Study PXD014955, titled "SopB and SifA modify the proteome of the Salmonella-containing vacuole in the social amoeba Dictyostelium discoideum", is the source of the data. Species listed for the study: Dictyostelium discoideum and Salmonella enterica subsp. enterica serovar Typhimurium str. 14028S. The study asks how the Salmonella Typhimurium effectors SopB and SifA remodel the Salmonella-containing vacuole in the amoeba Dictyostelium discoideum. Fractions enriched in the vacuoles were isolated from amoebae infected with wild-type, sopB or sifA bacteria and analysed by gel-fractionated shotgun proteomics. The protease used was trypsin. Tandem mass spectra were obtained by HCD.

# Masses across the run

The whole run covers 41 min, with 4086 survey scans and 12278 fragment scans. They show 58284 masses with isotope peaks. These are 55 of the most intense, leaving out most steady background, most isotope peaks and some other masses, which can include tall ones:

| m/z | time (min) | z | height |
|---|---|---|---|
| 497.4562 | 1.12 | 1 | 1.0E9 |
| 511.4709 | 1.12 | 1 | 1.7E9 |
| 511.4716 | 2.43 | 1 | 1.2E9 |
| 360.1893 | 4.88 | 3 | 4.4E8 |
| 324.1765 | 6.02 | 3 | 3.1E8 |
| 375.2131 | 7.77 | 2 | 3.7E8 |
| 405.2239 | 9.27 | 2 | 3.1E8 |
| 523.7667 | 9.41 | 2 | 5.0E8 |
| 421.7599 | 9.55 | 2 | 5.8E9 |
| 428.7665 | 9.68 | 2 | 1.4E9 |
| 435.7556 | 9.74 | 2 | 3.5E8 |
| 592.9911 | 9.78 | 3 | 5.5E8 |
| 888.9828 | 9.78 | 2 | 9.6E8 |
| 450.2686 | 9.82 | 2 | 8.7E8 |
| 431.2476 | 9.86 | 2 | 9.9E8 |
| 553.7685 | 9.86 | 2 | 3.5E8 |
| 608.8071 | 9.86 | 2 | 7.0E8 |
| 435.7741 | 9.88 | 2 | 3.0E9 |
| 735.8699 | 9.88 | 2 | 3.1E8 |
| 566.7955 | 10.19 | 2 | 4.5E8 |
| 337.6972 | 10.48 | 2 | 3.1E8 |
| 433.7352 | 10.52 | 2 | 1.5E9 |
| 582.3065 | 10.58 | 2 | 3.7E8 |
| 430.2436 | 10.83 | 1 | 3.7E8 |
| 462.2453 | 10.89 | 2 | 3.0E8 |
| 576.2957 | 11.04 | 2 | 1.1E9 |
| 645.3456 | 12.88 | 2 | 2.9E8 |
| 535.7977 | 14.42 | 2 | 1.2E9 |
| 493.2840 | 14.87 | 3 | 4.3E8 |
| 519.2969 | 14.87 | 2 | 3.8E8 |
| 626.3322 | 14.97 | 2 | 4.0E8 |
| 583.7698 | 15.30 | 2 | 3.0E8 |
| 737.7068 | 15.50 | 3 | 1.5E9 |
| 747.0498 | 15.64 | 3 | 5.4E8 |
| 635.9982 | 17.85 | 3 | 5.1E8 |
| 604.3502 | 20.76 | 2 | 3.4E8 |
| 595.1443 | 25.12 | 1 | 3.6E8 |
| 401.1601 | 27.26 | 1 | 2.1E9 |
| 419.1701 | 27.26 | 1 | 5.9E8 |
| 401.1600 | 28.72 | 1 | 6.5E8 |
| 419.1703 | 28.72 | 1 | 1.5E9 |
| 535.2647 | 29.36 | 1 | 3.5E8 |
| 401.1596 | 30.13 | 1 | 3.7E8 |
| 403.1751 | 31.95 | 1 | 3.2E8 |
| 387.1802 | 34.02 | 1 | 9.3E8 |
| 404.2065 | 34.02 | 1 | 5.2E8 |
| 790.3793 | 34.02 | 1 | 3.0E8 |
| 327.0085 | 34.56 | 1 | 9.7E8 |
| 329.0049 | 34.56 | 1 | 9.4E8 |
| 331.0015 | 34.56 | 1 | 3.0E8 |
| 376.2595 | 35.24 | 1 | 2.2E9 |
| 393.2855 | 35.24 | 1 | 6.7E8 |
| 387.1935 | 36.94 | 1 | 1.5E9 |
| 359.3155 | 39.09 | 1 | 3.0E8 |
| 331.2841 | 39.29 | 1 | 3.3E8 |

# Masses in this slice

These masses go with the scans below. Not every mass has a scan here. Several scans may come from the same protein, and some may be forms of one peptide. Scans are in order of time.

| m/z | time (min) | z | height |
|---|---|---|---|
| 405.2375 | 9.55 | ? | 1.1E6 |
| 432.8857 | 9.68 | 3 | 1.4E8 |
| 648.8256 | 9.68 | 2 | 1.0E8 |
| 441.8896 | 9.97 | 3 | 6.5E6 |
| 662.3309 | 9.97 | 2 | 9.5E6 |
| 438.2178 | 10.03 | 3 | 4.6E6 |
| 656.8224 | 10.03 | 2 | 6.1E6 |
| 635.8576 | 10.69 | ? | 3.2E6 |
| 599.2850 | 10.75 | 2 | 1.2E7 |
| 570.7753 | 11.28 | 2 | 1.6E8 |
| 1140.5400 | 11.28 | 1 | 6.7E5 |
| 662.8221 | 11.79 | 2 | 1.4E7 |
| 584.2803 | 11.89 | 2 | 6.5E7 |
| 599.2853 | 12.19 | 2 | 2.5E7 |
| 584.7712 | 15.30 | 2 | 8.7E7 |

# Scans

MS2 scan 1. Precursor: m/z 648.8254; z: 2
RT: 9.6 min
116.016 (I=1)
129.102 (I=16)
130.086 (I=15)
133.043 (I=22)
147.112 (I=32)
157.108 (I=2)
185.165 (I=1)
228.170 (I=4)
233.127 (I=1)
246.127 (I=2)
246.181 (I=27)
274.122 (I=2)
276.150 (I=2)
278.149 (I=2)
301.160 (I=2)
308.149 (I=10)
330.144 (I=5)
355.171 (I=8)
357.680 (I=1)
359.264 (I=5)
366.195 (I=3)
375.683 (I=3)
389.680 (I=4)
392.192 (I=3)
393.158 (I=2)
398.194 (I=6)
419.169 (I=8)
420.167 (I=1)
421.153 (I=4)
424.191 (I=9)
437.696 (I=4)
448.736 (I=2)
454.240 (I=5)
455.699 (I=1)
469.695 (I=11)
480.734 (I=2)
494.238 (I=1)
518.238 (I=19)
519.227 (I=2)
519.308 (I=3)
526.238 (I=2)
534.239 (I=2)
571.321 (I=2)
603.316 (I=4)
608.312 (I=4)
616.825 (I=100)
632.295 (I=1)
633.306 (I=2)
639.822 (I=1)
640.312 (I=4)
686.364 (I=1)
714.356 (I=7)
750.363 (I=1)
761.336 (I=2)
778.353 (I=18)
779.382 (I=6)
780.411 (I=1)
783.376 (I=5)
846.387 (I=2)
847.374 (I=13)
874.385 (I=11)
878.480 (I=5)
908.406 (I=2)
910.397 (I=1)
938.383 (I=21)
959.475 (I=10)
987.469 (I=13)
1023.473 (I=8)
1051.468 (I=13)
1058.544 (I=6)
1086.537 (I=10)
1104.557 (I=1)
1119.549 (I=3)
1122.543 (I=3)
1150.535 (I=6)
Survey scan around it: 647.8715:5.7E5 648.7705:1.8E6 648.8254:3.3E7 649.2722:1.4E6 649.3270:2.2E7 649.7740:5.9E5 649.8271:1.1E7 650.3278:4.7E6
Sequence: RM[+15.9949]DVPYC[+57.0215]IVK (very strong)
From: Large ribosomal subunit protein eL8 (rpl7a, Q54ZD1)
Fragment annotation:
- p-CH4SO^2+, 616.825
- y1, 147.112
- y2, 246.181
- immonium C(cam), 133.043
- b7, 938.383
- b4, 518.238
- b6, 778.353
- y1-H2O, 129.102
- y1-NH3, 130.086
- b8-CH4SO, 987.469
- b8, 1051.468
- b7^2+, 469.695
- b7-CH4SO, 874.385
- b9-CH4SO, 1086.537
- b5^2+, 308.149
- b3-CH4SO, 355.171
- a8, 1023.473
- b3, 419.169
- b6-CH4SO, 714.356
- b9, 1150.535
- b4-CH4SO, 454.240
- y7, 878.480
- y3, 359.264
- b6^2+, 389.680
- internal PYC[+57.0215], 421.153
- p-NH3^2+, 640.312
- y2-H2O, 228.170
- a9, 1122.543
- a2, 276.150
- internal PYC[+57.0215]I, 534.239
- b8^2+, 526.238
- internal PYC[+57.0215]IV, 633.306
- a6, 750.363
- p-H2O^2+, 639.822

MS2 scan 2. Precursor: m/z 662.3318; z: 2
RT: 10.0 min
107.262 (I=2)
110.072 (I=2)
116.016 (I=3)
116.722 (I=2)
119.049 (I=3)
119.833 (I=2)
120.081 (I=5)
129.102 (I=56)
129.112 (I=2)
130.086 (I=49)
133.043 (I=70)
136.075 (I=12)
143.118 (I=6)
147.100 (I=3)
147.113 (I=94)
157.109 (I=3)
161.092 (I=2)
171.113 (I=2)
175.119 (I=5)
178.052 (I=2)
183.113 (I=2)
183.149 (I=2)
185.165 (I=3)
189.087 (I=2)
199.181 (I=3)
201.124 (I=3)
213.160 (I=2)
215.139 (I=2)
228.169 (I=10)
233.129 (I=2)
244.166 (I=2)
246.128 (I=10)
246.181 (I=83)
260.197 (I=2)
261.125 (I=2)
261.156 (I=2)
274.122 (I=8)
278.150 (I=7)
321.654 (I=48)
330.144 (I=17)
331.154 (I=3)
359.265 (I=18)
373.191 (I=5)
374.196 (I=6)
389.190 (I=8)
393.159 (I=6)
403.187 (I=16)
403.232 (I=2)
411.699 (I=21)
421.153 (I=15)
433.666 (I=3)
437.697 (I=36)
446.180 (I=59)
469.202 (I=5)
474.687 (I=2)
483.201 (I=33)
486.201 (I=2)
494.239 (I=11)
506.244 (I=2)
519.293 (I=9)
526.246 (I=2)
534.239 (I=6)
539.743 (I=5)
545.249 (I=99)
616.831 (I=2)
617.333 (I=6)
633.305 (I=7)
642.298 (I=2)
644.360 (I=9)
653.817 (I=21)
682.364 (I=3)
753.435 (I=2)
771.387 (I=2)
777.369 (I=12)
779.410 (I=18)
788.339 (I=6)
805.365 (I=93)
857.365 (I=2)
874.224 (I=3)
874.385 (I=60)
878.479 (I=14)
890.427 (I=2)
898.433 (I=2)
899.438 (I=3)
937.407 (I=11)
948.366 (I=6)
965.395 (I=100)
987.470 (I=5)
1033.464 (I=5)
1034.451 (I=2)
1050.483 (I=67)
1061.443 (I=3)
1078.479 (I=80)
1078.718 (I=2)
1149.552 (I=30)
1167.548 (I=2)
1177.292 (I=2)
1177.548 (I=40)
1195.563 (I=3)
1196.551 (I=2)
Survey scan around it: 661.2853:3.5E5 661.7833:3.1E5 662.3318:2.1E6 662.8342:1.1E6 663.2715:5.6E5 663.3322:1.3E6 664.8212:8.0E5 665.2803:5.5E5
Sequence: [+43.0058]-RMDVPYC[+57.0215]IVK (very weak)
From: Large ribosomal subunit protein eL8 (rpl7a, Q54ZD1), if the peptide is right
Fragment annotation:
- b7, 965.395
- b4, 545.249
- y1, 147.113
- b6, 805.365
- y2, 246.181
- b8, 1078.479
- immonium C(cam), 133.043
- a8, 1050.483
- b3, 446.180
- y1-H2O, 129.102
- y1-NH3, 130.086
- b5^2+, 321.654
- b9, 1177.548
- b7^2+, 483.201
- a9, 1149.552
- p-NH3^2+, 653.817
- y6, 779.410
- y3, 359.265
- b6^2+, 403.187
- internal PYC[+57.0215], 421.153
- y7, 878.479
- a6, 777.369
- immonium Y, 136.075
- a7, 937.407
- y2-H2O, 228.169
- internal C[+57.0215]I-CO, 246.128
- y4, 519.293
- internal C[+57.0215]I, 274.122
- internal PYC[+57.0215]IV, 633.305
- internal PYC[+57.0215]I, 534.239
- b6-NH3, 788.339
- b7-NH3, 948.366
- b8^2+, 539.743
- internal C[+57.0215]IV, 373.191
- internal IV-CO, 185.165
- b2, 331.154
- y5, 682.364
- b8-NH3, 1061.443
- immonium R, 129.112
- b5, 642.298
- internal IV, 213.160
- b7-NH3^2+, 474.687
- internal PY-CO, 233.129
- internal PY, 261.125

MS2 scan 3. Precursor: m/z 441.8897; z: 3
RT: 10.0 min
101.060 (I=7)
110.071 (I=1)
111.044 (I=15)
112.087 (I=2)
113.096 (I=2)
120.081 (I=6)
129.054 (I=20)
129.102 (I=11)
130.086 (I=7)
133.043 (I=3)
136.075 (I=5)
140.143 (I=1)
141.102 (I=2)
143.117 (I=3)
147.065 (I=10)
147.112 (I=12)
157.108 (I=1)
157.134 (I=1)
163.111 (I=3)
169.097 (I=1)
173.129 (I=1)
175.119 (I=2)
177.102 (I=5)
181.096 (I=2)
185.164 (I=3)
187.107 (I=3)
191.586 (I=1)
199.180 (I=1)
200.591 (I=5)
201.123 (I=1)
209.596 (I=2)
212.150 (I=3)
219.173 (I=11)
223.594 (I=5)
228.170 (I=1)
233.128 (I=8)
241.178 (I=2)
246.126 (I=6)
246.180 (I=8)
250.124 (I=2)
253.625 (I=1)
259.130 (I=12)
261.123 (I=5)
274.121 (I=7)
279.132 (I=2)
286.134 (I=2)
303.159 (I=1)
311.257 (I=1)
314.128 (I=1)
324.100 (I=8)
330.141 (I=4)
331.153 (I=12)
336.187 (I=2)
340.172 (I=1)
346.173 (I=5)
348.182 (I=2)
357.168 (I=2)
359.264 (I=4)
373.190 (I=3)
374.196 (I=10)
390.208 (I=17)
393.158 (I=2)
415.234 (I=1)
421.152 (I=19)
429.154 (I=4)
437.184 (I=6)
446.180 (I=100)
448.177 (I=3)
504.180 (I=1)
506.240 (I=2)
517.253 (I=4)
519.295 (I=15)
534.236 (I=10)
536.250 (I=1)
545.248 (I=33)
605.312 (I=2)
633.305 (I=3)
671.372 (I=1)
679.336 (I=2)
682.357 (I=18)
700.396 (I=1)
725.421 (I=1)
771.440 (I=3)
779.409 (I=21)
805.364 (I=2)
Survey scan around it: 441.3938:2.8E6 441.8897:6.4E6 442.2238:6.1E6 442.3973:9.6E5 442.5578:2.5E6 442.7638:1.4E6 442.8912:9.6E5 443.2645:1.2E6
Compared with scan 1, this peptide measures about 27.01 Da heavier. The peaks in common include scan 1's y1, y2 and y3. Moved by the same mass: scan 1's b3 to 446.180, b4 to 545.248, b6 to 805.364.
Sequence: [+43.0058]-RMDVPYC[+57.0215]IVK (strong)
From: Large ribosomal subunit protein eL8 (rpl7a, Q54ZD1)
Fragment annotation:
- b3, 446.180
- b4, 545.248
- y6, 779.409
- internal PYC[+57.0215], 421.152
- y5, 682.357
- y6^2+, 390.208
- y4, 519.295
- b2, 331.153
- y1, 147.112
- y1-H2O, 129.102
- internal PYC[+57.0215]I, 534.236
- internal PY-CO, 233.128
- internal YC[+57.0215], 324.100
- y2, 246.180
- internal C[+57.0215]I, 274.121
- y1-NH3, 130.086
- internal C[+57.0215]I-CO, 246.126
- internal YC[+57.0215]I, 437.184
- immonium Y, 136.075
- b3^2+, 223.594
- internal PY, 261.123
- y3, 359.264
- a4, 517.253
- b3-NH3, 429.154
- internal PYC[+57.0215]IV, 633.305
- internal C[+57.0215]IV, 373.190
- immonium C(cam), 133.043
- b6, 805.364
- immonium R-NH3, 112.087
- b2-NH3, 314.128
- y2-H2O, 228.170
- a2, 303.159
- internal YC[+57.0215]IV, 536.250

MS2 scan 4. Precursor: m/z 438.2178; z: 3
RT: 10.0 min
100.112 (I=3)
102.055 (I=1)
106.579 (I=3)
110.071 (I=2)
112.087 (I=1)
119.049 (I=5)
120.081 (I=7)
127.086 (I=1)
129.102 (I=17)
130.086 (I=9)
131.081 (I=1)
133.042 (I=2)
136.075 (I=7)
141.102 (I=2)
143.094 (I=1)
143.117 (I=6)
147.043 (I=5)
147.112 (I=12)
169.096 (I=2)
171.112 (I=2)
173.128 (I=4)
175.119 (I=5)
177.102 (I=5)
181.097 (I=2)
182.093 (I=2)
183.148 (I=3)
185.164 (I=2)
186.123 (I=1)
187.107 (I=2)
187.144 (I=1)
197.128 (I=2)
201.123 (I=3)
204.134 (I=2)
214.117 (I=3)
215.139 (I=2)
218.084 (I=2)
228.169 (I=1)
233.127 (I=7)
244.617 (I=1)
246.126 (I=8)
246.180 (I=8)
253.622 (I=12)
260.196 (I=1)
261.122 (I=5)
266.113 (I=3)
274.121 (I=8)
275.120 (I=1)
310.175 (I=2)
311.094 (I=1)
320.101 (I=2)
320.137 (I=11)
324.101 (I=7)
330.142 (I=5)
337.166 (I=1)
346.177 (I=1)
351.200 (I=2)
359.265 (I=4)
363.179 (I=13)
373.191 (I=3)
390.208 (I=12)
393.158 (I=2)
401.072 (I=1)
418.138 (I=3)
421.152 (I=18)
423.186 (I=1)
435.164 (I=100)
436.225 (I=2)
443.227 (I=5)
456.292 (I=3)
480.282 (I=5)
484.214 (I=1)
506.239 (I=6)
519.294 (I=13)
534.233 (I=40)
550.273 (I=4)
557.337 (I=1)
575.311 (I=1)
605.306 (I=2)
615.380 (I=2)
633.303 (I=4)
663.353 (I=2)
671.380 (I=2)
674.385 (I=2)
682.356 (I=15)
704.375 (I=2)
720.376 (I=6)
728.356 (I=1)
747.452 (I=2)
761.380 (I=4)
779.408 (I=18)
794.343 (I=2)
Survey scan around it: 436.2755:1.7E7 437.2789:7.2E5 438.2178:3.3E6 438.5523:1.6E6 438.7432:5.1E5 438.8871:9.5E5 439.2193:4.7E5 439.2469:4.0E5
Relative to scan 3, this peptide measures about 11.02 Da lighter. Shared peaks include that scan's y1, y2, y3, y4, y5, y6 and y6^2+. Moved by the same mass, divided by the ion's charge: scan 3's b2 to 320.137, b3 to 435.164, b3^2+ to 218.084, b4 to 534.233, b6 to 794.343.
Sequence: RM[+31.9898]DVPYC[+57.0215]IVK (strong)
From: Large ribosomal subunit protein eL8 (rpl7a, Q54ZD1)
Fragment annotation:
- b3, 435.164
- b4, 534.233
- y6, 779.408
- internal PYC[+57.0215], 421.152
- y1-H2O, 129.102
- y5, 682.356
- y4, 519.294
- y6^2+, 390.208
- y1, 147.112
- b2, 320.137
- y1-NH3, 130.086
- y2, 246.180
- internal C[+57.0215]I-CO, 246.126
- internal C[+57.0215]I, 274.121
- internal PY-CO, 233.127
- immonium Y, 136.075
- internal YC[+57.0215], 324.101
- a4, 506.239
- internal PY, 261.122
- internal PYC[+57.0215]IV, 633.303
- y3, 359.265
- b3-NH3, 418.138
- internal C[+57.0215]IV, 373.191
- immonium C(cam), 133.042
- b6, 794.343
- b3^2+, 218.084
- internal VP, 197.128
- y2-H2O, 228.169
- immonium R-NH3, 112.087

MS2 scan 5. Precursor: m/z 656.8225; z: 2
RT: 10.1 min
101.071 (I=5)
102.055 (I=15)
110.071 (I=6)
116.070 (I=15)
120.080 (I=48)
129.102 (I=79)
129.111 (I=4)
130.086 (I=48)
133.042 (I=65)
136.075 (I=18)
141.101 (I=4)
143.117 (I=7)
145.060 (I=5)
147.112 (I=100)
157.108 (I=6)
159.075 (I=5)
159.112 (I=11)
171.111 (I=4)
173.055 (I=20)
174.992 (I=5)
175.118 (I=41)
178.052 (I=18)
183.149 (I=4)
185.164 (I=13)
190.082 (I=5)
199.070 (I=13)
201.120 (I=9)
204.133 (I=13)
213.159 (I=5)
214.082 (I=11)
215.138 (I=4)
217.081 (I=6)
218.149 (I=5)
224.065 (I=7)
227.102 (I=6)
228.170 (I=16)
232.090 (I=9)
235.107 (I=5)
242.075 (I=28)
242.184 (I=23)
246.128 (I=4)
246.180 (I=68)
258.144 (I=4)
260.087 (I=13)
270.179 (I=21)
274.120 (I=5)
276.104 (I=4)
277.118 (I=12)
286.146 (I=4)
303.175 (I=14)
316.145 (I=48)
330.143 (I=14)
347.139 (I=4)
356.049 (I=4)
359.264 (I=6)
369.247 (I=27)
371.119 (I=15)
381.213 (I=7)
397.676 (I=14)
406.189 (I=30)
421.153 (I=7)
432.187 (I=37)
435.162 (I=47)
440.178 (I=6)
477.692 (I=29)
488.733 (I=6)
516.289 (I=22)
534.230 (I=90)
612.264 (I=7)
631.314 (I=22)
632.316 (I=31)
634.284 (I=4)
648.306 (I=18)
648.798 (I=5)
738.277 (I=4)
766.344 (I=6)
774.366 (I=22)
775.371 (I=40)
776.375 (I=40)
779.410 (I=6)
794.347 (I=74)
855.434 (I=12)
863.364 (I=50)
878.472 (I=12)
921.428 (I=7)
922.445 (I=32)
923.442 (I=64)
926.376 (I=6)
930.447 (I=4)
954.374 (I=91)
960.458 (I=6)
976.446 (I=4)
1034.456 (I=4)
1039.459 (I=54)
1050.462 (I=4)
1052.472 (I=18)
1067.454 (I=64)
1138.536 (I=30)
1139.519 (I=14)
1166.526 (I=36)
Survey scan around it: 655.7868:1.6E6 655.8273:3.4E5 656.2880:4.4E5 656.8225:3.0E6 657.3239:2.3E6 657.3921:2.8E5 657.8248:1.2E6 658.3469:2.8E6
The same neutral mass as scan 4, in a different charge state and at about the same time. The peaks in common include scan 4's b3, b4, b6, y1, y2, y3 and y6.
Sequence: RM[+31.9898]DVPYC[+57.0215]IVK (strong)
From: Large ribosomal subunit protein eL8 (rpl7a, Q54ZD1)
Fragment annotation:
- y1, 147.112
- b7, 954.374
- b4, 534.230
- y1-H2O, 129.102
- b6, 794.347
- y2, 246.180
- immonium C(cam), 133.042
- b8, 1067.454
- a8, 1039.459
- b5^2+, 316.145
- y1-NH3, 130.086
- b3, 435.162
- b9, 1166.526
- a9, 1138.536
- b7^2+, 477.692
- p-NH3^2+, 648.306
- immonium Y, 136.075
- y2-H2O, 228.170
- b6^2+, 397.676
- y7, 878.472
- internal PYC[+57.0215], 421.153
- y6, 779.410
- y3, 359.264
- a7, 926.376
- a1, 129.111

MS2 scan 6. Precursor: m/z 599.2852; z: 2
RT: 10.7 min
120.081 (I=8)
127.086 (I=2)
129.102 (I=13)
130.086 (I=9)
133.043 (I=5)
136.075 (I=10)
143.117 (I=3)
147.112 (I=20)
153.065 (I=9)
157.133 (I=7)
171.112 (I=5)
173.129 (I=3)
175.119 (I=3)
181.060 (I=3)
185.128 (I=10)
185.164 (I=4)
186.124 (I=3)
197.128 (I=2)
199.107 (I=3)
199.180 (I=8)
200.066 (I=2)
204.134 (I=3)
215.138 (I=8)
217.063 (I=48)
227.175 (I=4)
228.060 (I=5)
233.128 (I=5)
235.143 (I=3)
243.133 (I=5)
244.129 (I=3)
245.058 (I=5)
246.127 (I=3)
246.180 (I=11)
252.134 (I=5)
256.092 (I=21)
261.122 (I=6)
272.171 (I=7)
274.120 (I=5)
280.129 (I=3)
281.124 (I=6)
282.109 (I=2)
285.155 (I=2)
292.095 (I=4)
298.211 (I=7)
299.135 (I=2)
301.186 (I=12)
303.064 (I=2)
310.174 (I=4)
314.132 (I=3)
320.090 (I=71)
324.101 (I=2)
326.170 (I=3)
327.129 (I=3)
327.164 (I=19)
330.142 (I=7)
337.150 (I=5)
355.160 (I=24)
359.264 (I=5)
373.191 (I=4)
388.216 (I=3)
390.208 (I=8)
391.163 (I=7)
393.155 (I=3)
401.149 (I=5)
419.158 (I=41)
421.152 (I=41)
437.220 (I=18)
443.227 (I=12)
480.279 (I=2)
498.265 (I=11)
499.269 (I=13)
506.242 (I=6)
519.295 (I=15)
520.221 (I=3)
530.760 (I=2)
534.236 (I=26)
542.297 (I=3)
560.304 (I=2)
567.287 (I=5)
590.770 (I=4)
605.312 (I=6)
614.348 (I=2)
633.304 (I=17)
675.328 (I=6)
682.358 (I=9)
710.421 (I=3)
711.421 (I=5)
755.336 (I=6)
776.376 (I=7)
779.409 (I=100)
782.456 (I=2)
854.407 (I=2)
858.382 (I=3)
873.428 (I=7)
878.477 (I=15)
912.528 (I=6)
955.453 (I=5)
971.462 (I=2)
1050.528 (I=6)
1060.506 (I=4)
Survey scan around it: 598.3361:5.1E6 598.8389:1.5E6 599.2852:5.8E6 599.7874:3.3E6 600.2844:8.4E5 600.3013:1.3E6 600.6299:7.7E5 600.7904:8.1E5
Against scan 1, the neutral mass is about 99.08 Da lighter. Shared peaks include that scan's y1, y2, y3 and y7. Shifted by that mass: scan 1's b3 to 320.090 (b2 here), b4 to 419.158 (b3 here).
Sequence: M[+15.9949]D[+57.0215]VPYC[+57.0215]IVK (moderate)
From: Large ribosomal subunit protein eL8 (rpl7a, Q54ZD1), if the peptide is right
Fragment annotation:
- y6, 779.409
- b2, 320.090
- b3, 419.158
- internal PYC[+57.0215], 421.152
- internal PYC[+57.0215]I, 534.236
- b3-CH4SO, 355.160
- b2-CH4SO, 256.092
- y1, 147.112
- internal PYC[+57.0215]IV, 633.304
- y7, 878.477
- y4, 519.295
- y1-H2O, 129.102
- y2, 246.180
- immonium Y, 136.075
- y1-NH3, 130.086
- y5, 682.358
- y6^2+, 390.208
- a3, 391.163
- y8, 1050.528
- b3-H2O, 401.149
- immonium C(cam), 133.043
- y3, 359.264
- p-CH4SO^2+, 567.287
- a2, 292.095
- internal C[+57.0215]IV, 373.191
- p-NH3^2+, 590.770
- internal VPYC[+57.0215], 520.221

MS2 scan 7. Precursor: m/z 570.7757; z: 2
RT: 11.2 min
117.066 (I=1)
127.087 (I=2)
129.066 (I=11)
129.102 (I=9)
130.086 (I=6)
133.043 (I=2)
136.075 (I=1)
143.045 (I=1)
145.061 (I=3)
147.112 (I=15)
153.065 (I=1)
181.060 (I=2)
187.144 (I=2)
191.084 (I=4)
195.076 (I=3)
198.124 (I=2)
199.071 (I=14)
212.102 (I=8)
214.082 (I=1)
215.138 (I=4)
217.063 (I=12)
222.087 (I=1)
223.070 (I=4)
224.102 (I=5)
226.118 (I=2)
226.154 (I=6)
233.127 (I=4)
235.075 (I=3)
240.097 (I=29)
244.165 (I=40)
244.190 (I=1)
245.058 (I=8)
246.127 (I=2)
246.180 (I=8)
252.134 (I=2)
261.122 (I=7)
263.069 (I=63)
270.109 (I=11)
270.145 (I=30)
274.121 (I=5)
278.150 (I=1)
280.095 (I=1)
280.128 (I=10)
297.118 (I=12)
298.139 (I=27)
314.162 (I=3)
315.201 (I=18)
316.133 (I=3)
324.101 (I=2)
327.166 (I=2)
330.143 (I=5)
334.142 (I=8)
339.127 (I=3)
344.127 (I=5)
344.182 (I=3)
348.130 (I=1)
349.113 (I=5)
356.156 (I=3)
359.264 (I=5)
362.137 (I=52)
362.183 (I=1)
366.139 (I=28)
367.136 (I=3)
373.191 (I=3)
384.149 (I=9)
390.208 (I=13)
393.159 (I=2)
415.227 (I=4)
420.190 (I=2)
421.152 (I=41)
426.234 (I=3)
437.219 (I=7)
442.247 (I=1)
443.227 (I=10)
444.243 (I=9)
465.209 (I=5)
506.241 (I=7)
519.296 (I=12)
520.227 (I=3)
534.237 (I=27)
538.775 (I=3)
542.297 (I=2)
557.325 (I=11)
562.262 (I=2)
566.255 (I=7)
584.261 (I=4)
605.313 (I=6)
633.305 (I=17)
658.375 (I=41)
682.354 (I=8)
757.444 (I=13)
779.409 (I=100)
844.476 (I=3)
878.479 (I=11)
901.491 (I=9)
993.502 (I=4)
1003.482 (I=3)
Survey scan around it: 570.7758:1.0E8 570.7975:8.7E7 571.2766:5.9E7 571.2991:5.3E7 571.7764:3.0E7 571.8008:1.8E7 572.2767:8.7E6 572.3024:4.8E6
Compared with scan 1, this peptide measures about 156.10 Da lighter. The peaks in common include scan 1's y1, y2, y3 and y7. Shifted by that mass: scan 1's b3 to 263.069 (b2 here), b4 to 362.137 (b3 here).
Sequence: M[+15.9949]DVPYC[+57.0215]IVK (very strong)
From: Large ribosomal subunit protein eL8 (rpl7a, Q54ZD1)
Fragment annotation:
- y6, 779.409
- b2, 263.069
- b3, 362.137
- internal PYC[+57.0215], 421.152
- internal PYC[+57.0215]I, 534.237
- b3-CH4SO, 298.139
- internal PYC[+57.0215]IV, 633.305
- y1, 147.112
- b2-CH4SO, 199.071
- y6^2+, 390.208
- y4, 519.296
- y7, 878.479
- y1-H2O, 129.102
- y2, 246.180
- y5, 682.354
- b2-H2O, 245.058
- a3, 334.142
- y1-NH3, 130.086
- y3, 359.264
- b3-H2O, 344.127
- y8, 993.502
- p-CH4SO^2+, 538.775
- a2, 235.075
- internal C[+57.0215]IV, 373.191
- p-NH3^2+, 562.262
- immonium C(cam), 133.043
- immonium Y, 136.075

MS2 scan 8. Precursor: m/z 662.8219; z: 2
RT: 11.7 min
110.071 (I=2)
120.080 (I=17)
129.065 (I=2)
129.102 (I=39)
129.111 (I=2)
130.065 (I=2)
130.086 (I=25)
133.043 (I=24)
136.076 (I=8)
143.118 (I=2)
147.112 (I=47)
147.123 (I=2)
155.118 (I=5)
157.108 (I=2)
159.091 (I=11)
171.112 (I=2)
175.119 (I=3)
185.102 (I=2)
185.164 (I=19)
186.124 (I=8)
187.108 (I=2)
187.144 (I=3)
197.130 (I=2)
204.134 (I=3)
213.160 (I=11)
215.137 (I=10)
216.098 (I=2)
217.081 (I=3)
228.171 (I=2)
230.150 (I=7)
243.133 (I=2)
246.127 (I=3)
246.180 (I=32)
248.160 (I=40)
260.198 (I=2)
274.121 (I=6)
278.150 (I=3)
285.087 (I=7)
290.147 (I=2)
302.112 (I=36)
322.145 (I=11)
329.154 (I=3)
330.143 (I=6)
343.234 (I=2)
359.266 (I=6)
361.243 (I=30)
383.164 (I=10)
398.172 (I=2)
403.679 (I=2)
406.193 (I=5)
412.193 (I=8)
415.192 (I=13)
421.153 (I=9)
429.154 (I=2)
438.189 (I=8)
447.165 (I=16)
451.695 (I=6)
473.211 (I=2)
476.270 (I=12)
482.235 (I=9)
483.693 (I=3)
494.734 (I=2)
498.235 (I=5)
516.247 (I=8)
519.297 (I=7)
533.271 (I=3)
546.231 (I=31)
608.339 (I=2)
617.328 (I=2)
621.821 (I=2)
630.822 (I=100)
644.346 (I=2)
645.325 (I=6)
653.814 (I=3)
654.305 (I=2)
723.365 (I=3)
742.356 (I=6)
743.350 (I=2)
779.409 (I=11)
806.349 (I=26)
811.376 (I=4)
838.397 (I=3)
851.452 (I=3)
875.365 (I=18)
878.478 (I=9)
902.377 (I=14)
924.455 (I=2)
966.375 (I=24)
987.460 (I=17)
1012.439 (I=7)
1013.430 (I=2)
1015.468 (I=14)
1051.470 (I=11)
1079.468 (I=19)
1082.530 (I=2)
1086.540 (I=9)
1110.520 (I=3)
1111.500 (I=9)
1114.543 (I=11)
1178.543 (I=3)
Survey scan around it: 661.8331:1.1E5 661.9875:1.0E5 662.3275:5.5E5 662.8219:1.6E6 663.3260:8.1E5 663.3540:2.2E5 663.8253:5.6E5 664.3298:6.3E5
Against scan 1, this peptide measures about 27.99 Da heavier. Shared peaks include that scan's y1, y2, y3 and y7. Moved by the same mass, divided by the ion's charge: that scan's b3 to 447.165, b4 to 546.231, b5^2+ to 322.145, b6 to 806.349, b6^2+ to 403.679.
Sequence: [+27.9949]-RM[+15.9949]DVPYC[+57.0215]IVK (moderate)
From: Large ribosomal subunit protein eL8 (rpl7a, Q54ZD1), if the peptide is right
Fragment annotation:
- p-CH4SO^2+, 630.822
- y1, 147.112
- y1-H2O, 129.102
- y2, 246.180
- b4, 546.231
- b6, 806.349
- y1-NH3, 130.086
- b7, 966.375
- immonium C(cam), 133.043
- b8, 1079.468
- b3, 447.165
- b7-CH4SO, 902.377
- b8-CH4SO, 1015.468
- a8, 1051.470
- y6, 779.409
- b5^2+, 322.145
- b3-CH4SO, 383.164
- y7, 878.478
- b4-CH4SO, 482.235
- internal PYC[+57.0215], 421.153
- immonium Y, 136.076
- y4, 519.297
- y3, 359.266
- b7^2+, 483.693
- b9, 1178.543
- p-H2O^2+, 653.814
- y2-H2O, 228.171
- a1, 157.108
- b6^2+, 403.679
- b1, 185.102
- p-NH3^2+, 654.305
- b3-H2O, 429.154

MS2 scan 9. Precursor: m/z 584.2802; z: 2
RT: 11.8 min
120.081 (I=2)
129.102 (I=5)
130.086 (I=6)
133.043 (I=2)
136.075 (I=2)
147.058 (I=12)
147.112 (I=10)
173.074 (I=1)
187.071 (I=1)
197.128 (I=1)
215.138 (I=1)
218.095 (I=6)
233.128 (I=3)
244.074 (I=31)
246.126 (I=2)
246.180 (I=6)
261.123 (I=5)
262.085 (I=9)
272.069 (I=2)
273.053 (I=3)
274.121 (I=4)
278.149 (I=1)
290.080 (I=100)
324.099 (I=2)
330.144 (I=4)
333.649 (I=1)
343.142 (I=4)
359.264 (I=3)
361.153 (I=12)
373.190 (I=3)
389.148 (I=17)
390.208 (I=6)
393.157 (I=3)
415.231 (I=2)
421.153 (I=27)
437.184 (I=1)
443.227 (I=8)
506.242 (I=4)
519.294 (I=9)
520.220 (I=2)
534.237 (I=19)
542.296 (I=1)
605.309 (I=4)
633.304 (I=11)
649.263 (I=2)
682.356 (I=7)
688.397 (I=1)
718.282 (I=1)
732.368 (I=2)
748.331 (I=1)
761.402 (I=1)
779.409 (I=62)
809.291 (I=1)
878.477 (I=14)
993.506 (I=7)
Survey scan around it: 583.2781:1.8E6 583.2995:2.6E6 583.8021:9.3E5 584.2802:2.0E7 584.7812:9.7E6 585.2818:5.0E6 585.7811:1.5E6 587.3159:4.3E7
Against scan 3, this peptide measures about 156.10 Da lighter. The peaks in common include that scan's y1, y2, y3, y4, y5, y6 and y6^2+. Shifted by that mass: scan 3's b3 to 290.080 (b2 here), b4 to 389.148 (b3 here), b6 to 649.263 (b5 here).
Sequence: [+43.0058]-MDVPYC[+57.0215]IVK (moderate)
From: Large ribosomal subunit protein eL8 (rpl7a, Q54ZD1), if the peptide is right
Fragment annotation:
- b2, 290.080
- y6, 779.409
- internal PYC[+57.0215], 421.153
- internal PYC[+57.0215]I, 534.237
- b3, 389.148
- y7, 878.477
- a3, 361.153
- a1, 147.058
- internal PYC[+57.0215]IV, 633.304
- y1, 147.112
- y4, 519.294
- a2, 262.085
- y5, 682.356
- y8, 993.506
- y1-NH3, 130.086
- y6^2+, 390.208
- y2, 246.180
- y1-H2O, 129.102
- internal PY, 261.123
- internal C[+57.0215]I, 274.121
- y3, 359.264
- internal C[+57.0215]IV, 373.190
- internal PY-CO, 233.128
- internal C[+57.0215]I-CO, 246.126
- internal VPYC[+57.0215], 520.220
- immonium Y, 136.075
- immonium C(cam), 133.043
- b2-H2O, 272.069
- internal YC[+57.0215], 324.099
- b5, 649.263
- b6, 809.291
- internal YC[+57.0215]I, 437.184
- internal VP, 197.128

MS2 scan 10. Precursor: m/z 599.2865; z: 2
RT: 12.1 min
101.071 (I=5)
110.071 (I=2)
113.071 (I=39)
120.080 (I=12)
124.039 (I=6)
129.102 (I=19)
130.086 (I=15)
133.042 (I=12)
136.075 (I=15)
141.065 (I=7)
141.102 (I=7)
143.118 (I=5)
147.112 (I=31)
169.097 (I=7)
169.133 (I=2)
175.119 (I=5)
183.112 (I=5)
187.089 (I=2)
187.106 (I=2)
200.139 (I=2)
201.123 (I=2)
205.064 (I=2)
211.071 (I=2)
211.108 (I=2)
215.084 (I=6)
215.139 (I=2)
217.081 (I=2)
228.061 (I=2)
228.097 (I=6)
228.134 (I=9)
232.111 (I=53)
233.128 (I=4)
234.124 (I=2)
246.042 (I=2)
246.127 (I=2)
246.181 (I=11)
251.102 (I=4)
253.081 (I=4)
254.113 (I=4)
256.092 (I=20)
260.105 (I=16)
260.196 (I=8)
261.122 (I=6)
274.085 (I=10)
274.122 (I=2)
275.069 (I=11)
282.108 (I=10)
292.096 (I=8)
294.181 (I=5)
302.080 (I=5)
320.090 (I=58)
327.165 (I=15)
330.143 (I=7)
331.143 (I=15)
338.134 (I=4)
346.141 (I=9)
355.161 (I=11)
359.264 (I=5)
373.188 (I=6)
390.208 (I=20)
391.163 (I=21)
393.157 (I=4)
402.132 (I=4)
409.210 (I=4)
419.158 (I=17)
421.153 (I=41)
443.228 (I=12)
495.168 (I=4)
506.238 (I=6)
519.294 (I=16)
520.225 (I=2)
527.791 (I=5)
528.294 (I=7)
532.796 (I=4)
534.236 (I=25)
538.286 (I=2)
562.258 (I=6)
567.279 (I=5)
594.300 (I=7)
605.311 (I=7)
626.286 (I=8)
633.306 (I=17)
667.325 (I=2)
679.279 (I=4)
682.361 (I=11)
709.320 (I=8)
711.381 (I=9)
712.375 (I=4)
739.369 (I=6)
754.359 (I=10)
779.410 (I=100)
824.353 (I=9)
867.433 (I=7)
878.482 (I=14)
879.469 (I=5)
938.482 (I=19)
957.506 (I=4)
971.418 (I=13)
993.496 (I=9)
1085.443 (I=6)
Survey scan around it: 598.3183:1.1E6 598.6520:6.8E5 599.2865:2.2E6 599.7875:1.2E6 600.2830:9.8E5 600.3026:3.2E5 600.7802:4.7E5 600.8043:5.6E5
Relative to scan 7, this peptide measures about 57.02 Da heavier. Shared peaks include scan 7's y2, y3, y4, y5, y6, y6^2+, y7 and y8. Moved by the same mass: that scan's b2 to 320.090, b3 to 419.158.
Sequence: [+57.0215]-M[+15.9949]DVPYC[+57.0215]IVK (moderate) / M[+15.9949]D[+57.0215]VPYC[+57.0215]IVK (very weak)
From: Large ribosomal subunit protein eL8 (rpl7a, Q54ZD1)
Fragment annotation, assuming the first:
- y6, 779.410
- b2, 320.090
- internal PYC[+57.0215], 421.153
- y1, 147.112
- internal PYC[+57.0215]I, 534.236
- a3, 391.163
- b2-CH4SO, 256.092
- y6^2+, 390.208
- y1-H2O, 129.102
- b3, 419.158
- internal PYC[+57.0215]IV, 633.306
- y4, 519.294
- immonium Y, 136.075
- y1-NH3, 130.086
- y7, 878.482
- immonium C(cam), 133.042
- y5, 682.361
- y2, 246.181
- b3-CH4SO, 355.161
- y8, 993.496
- a2, 292.096
- internal C[+57.0215]IV, 373.188
- b2-H2O, 302.080
- y3, 359.264
- b5, 679.279
- internal VPYC[+57.0215], 520.225
- b1, 205.064

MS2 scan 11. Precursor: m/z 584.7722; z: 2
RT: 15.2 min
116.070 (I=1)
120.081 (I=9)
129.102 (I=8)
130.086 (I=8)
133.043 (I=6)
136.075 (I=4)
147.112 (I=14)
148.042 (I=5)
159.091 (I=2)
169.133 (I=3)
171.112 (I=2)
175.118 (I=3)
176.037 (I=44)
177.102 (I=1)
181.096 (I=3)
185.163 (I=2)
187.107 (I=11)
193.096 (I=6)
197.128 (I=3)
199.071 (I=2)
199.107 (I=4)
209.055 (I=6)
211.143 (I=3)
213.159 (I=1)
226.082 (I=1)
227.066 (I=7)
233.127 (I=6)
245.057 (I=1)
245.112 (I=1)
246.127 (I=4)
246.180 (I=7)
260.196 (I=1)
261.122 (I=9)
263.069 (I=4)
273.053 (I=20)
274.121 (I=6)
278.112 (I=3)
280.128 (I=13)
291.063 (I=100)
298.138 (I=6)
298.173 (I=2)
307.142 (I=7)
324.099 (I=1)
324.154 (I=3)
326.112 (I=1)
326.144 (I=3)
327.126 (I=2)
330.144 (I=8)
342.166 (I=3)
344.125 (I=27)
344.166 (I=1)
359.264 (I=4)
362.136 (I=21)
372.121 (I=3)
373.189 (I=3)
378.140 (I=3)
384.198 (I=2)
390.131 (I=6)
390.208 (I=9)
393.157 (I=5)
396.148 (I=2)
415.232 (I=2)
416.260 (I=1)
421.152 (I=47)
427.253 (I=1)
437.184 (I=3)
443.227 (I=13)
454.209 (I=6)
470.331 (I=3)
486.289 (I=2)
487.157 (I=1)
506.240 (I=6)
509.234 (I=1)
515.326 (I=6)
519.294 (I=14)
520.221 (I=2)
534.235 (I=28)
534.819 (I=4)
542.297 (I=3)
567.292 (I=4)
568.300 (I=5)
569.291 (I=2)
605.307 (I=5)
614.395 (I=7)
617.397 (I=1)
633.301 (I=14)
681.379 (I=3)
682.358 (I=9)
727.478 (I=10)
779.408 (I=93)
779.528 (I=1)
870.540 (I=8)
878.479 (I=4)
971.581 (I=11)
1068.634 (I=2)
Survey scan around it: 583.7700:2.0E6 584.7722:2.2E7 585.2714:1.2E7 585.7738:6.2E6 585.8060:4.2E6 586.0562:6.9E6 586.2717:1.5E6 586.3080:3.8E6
Against scan 7, this peptide measures about 27.99 Da heavier. The peaks in common include that scan's y1, y2, y3, y4, y5, y6, y6^2+ and y7. Shifted by that mass: scan 7's b2 to 291.063, b3 to 390.131.
Sequence: [+27.9949]-M[+15.9949]DVPYC[+57.0215]IVK (moderate)
From: Large ribosomal subunit protein eL8 (rpl7a, Q54ZD1), if the peptide is right
Fragment annotation:
- b2, 291.063
- y6, 779.408
- internal PYC[+57.0215], 421.152
- b1, 176.037
- internal PYC[+57.0215]I, 534.235
- a3, 362.136
- b2-H2O, 273.053
- internal PYC[+57.0215]IV, 633.301
- y4, 519.294
- y1, 147.112
- y6^2+, 390.208
- internal PY, 261.122
- y5, 682.358
- y1-H2O, 129.102
- y1-NH3, 130.086
- b2-CH4SO, 227.066
- y2, 246.180
- internal C[+57.0215]I, 274.121
- immonium C(cam), 133.043
- b3, 390.131
- internal PY-CO, 233.127
- a1, 148.042
- a2, 263.069
- y7, 878.479
- internal C[+57.0215]I-CO, 246.127
- immonium Y, 136.075
- y3, 359.264
- internal VP-CO, 169.133
- internal C[+57.0215]IV, 373.189
- internal YC[+57.0215]I, 437.184
- internal VP, 197.128
- b3-H2O, 372.121
- internal IV-CO, 185.163
- internal VPYC[+57.0215], 520.221
- internal YC[+57.0215], 324.099
- internal IV, 213.159

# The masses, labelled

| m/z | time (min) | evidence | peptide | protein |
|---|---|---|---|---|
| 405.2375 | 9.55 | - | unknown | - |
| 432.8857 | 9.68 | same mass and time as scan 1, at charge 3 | RM[+15.9949]DVPYC[+57.0215]IVK | rpl7a |
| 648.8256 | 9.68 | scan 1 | RM[+15.9949]DVPYC[+57.0215]IVK | rpl7a |
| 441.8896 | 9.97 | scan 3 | [+43.0058]-RMDVPYC[+57.0215]IVK | rpl7a |
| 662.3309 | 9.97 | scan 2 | [+43.0058]-RMDVPYC[+57.0215]IVK (only a guess) | rpl7a, if the peptide is right |
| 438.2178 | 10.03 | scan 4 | RM[+31.9898]DVPYC[+57.0215]IVK | rpl7a |
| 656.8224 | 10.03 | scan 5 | RM[+31.9898]DVPYC[+57.0215]IVK | rpl7a |
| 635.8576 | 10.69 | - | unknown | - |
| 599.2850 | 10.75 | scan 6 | M[+15.9949]D[+57.0215]VPYC[+57.0215]IVK (uncertain) | rpl7a, if the peptide is right |
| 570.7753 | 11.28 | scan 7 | M[+15.9949]DVPYC[+57.0215]IVK | rpl7a |
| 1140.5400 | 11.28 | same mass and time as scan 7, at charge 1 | M[+15.9949]DVPYC[+57.0215]IVK | rpl7a |
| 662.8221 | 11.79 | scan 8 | [+27.9949]-RM[+15.9949]DVPYC[+57.0215]IVK (uncertain) | rpl7a, if the peptide is right |
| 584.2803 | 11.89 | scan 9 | [+43.0058]-MDVPYC[+57.0215]IVK (uncertain) | rpl7a, if the peptide is right |
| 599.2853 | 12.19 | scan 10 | [+57.0215]-M[+15.9949]DVPYC[+57.0215]IVK (site uncertain) | rpl7a |
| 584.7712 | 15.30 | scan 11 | [+27.9949]-M[+15.9949]DVPYC[+57.0215]IVK (uncertain) | rpl7a, if the peptide is right |

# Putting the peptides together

- Scans 1, 3, 4, 5, 7 and 10: 2 peptides of Large ribosomal subunit protein eL8 (rpl7a, Q54ZD1). These scans cover residues 195-204 of its 285 residues. Scans 2, 6, 8, 9 and 11 may belong here too.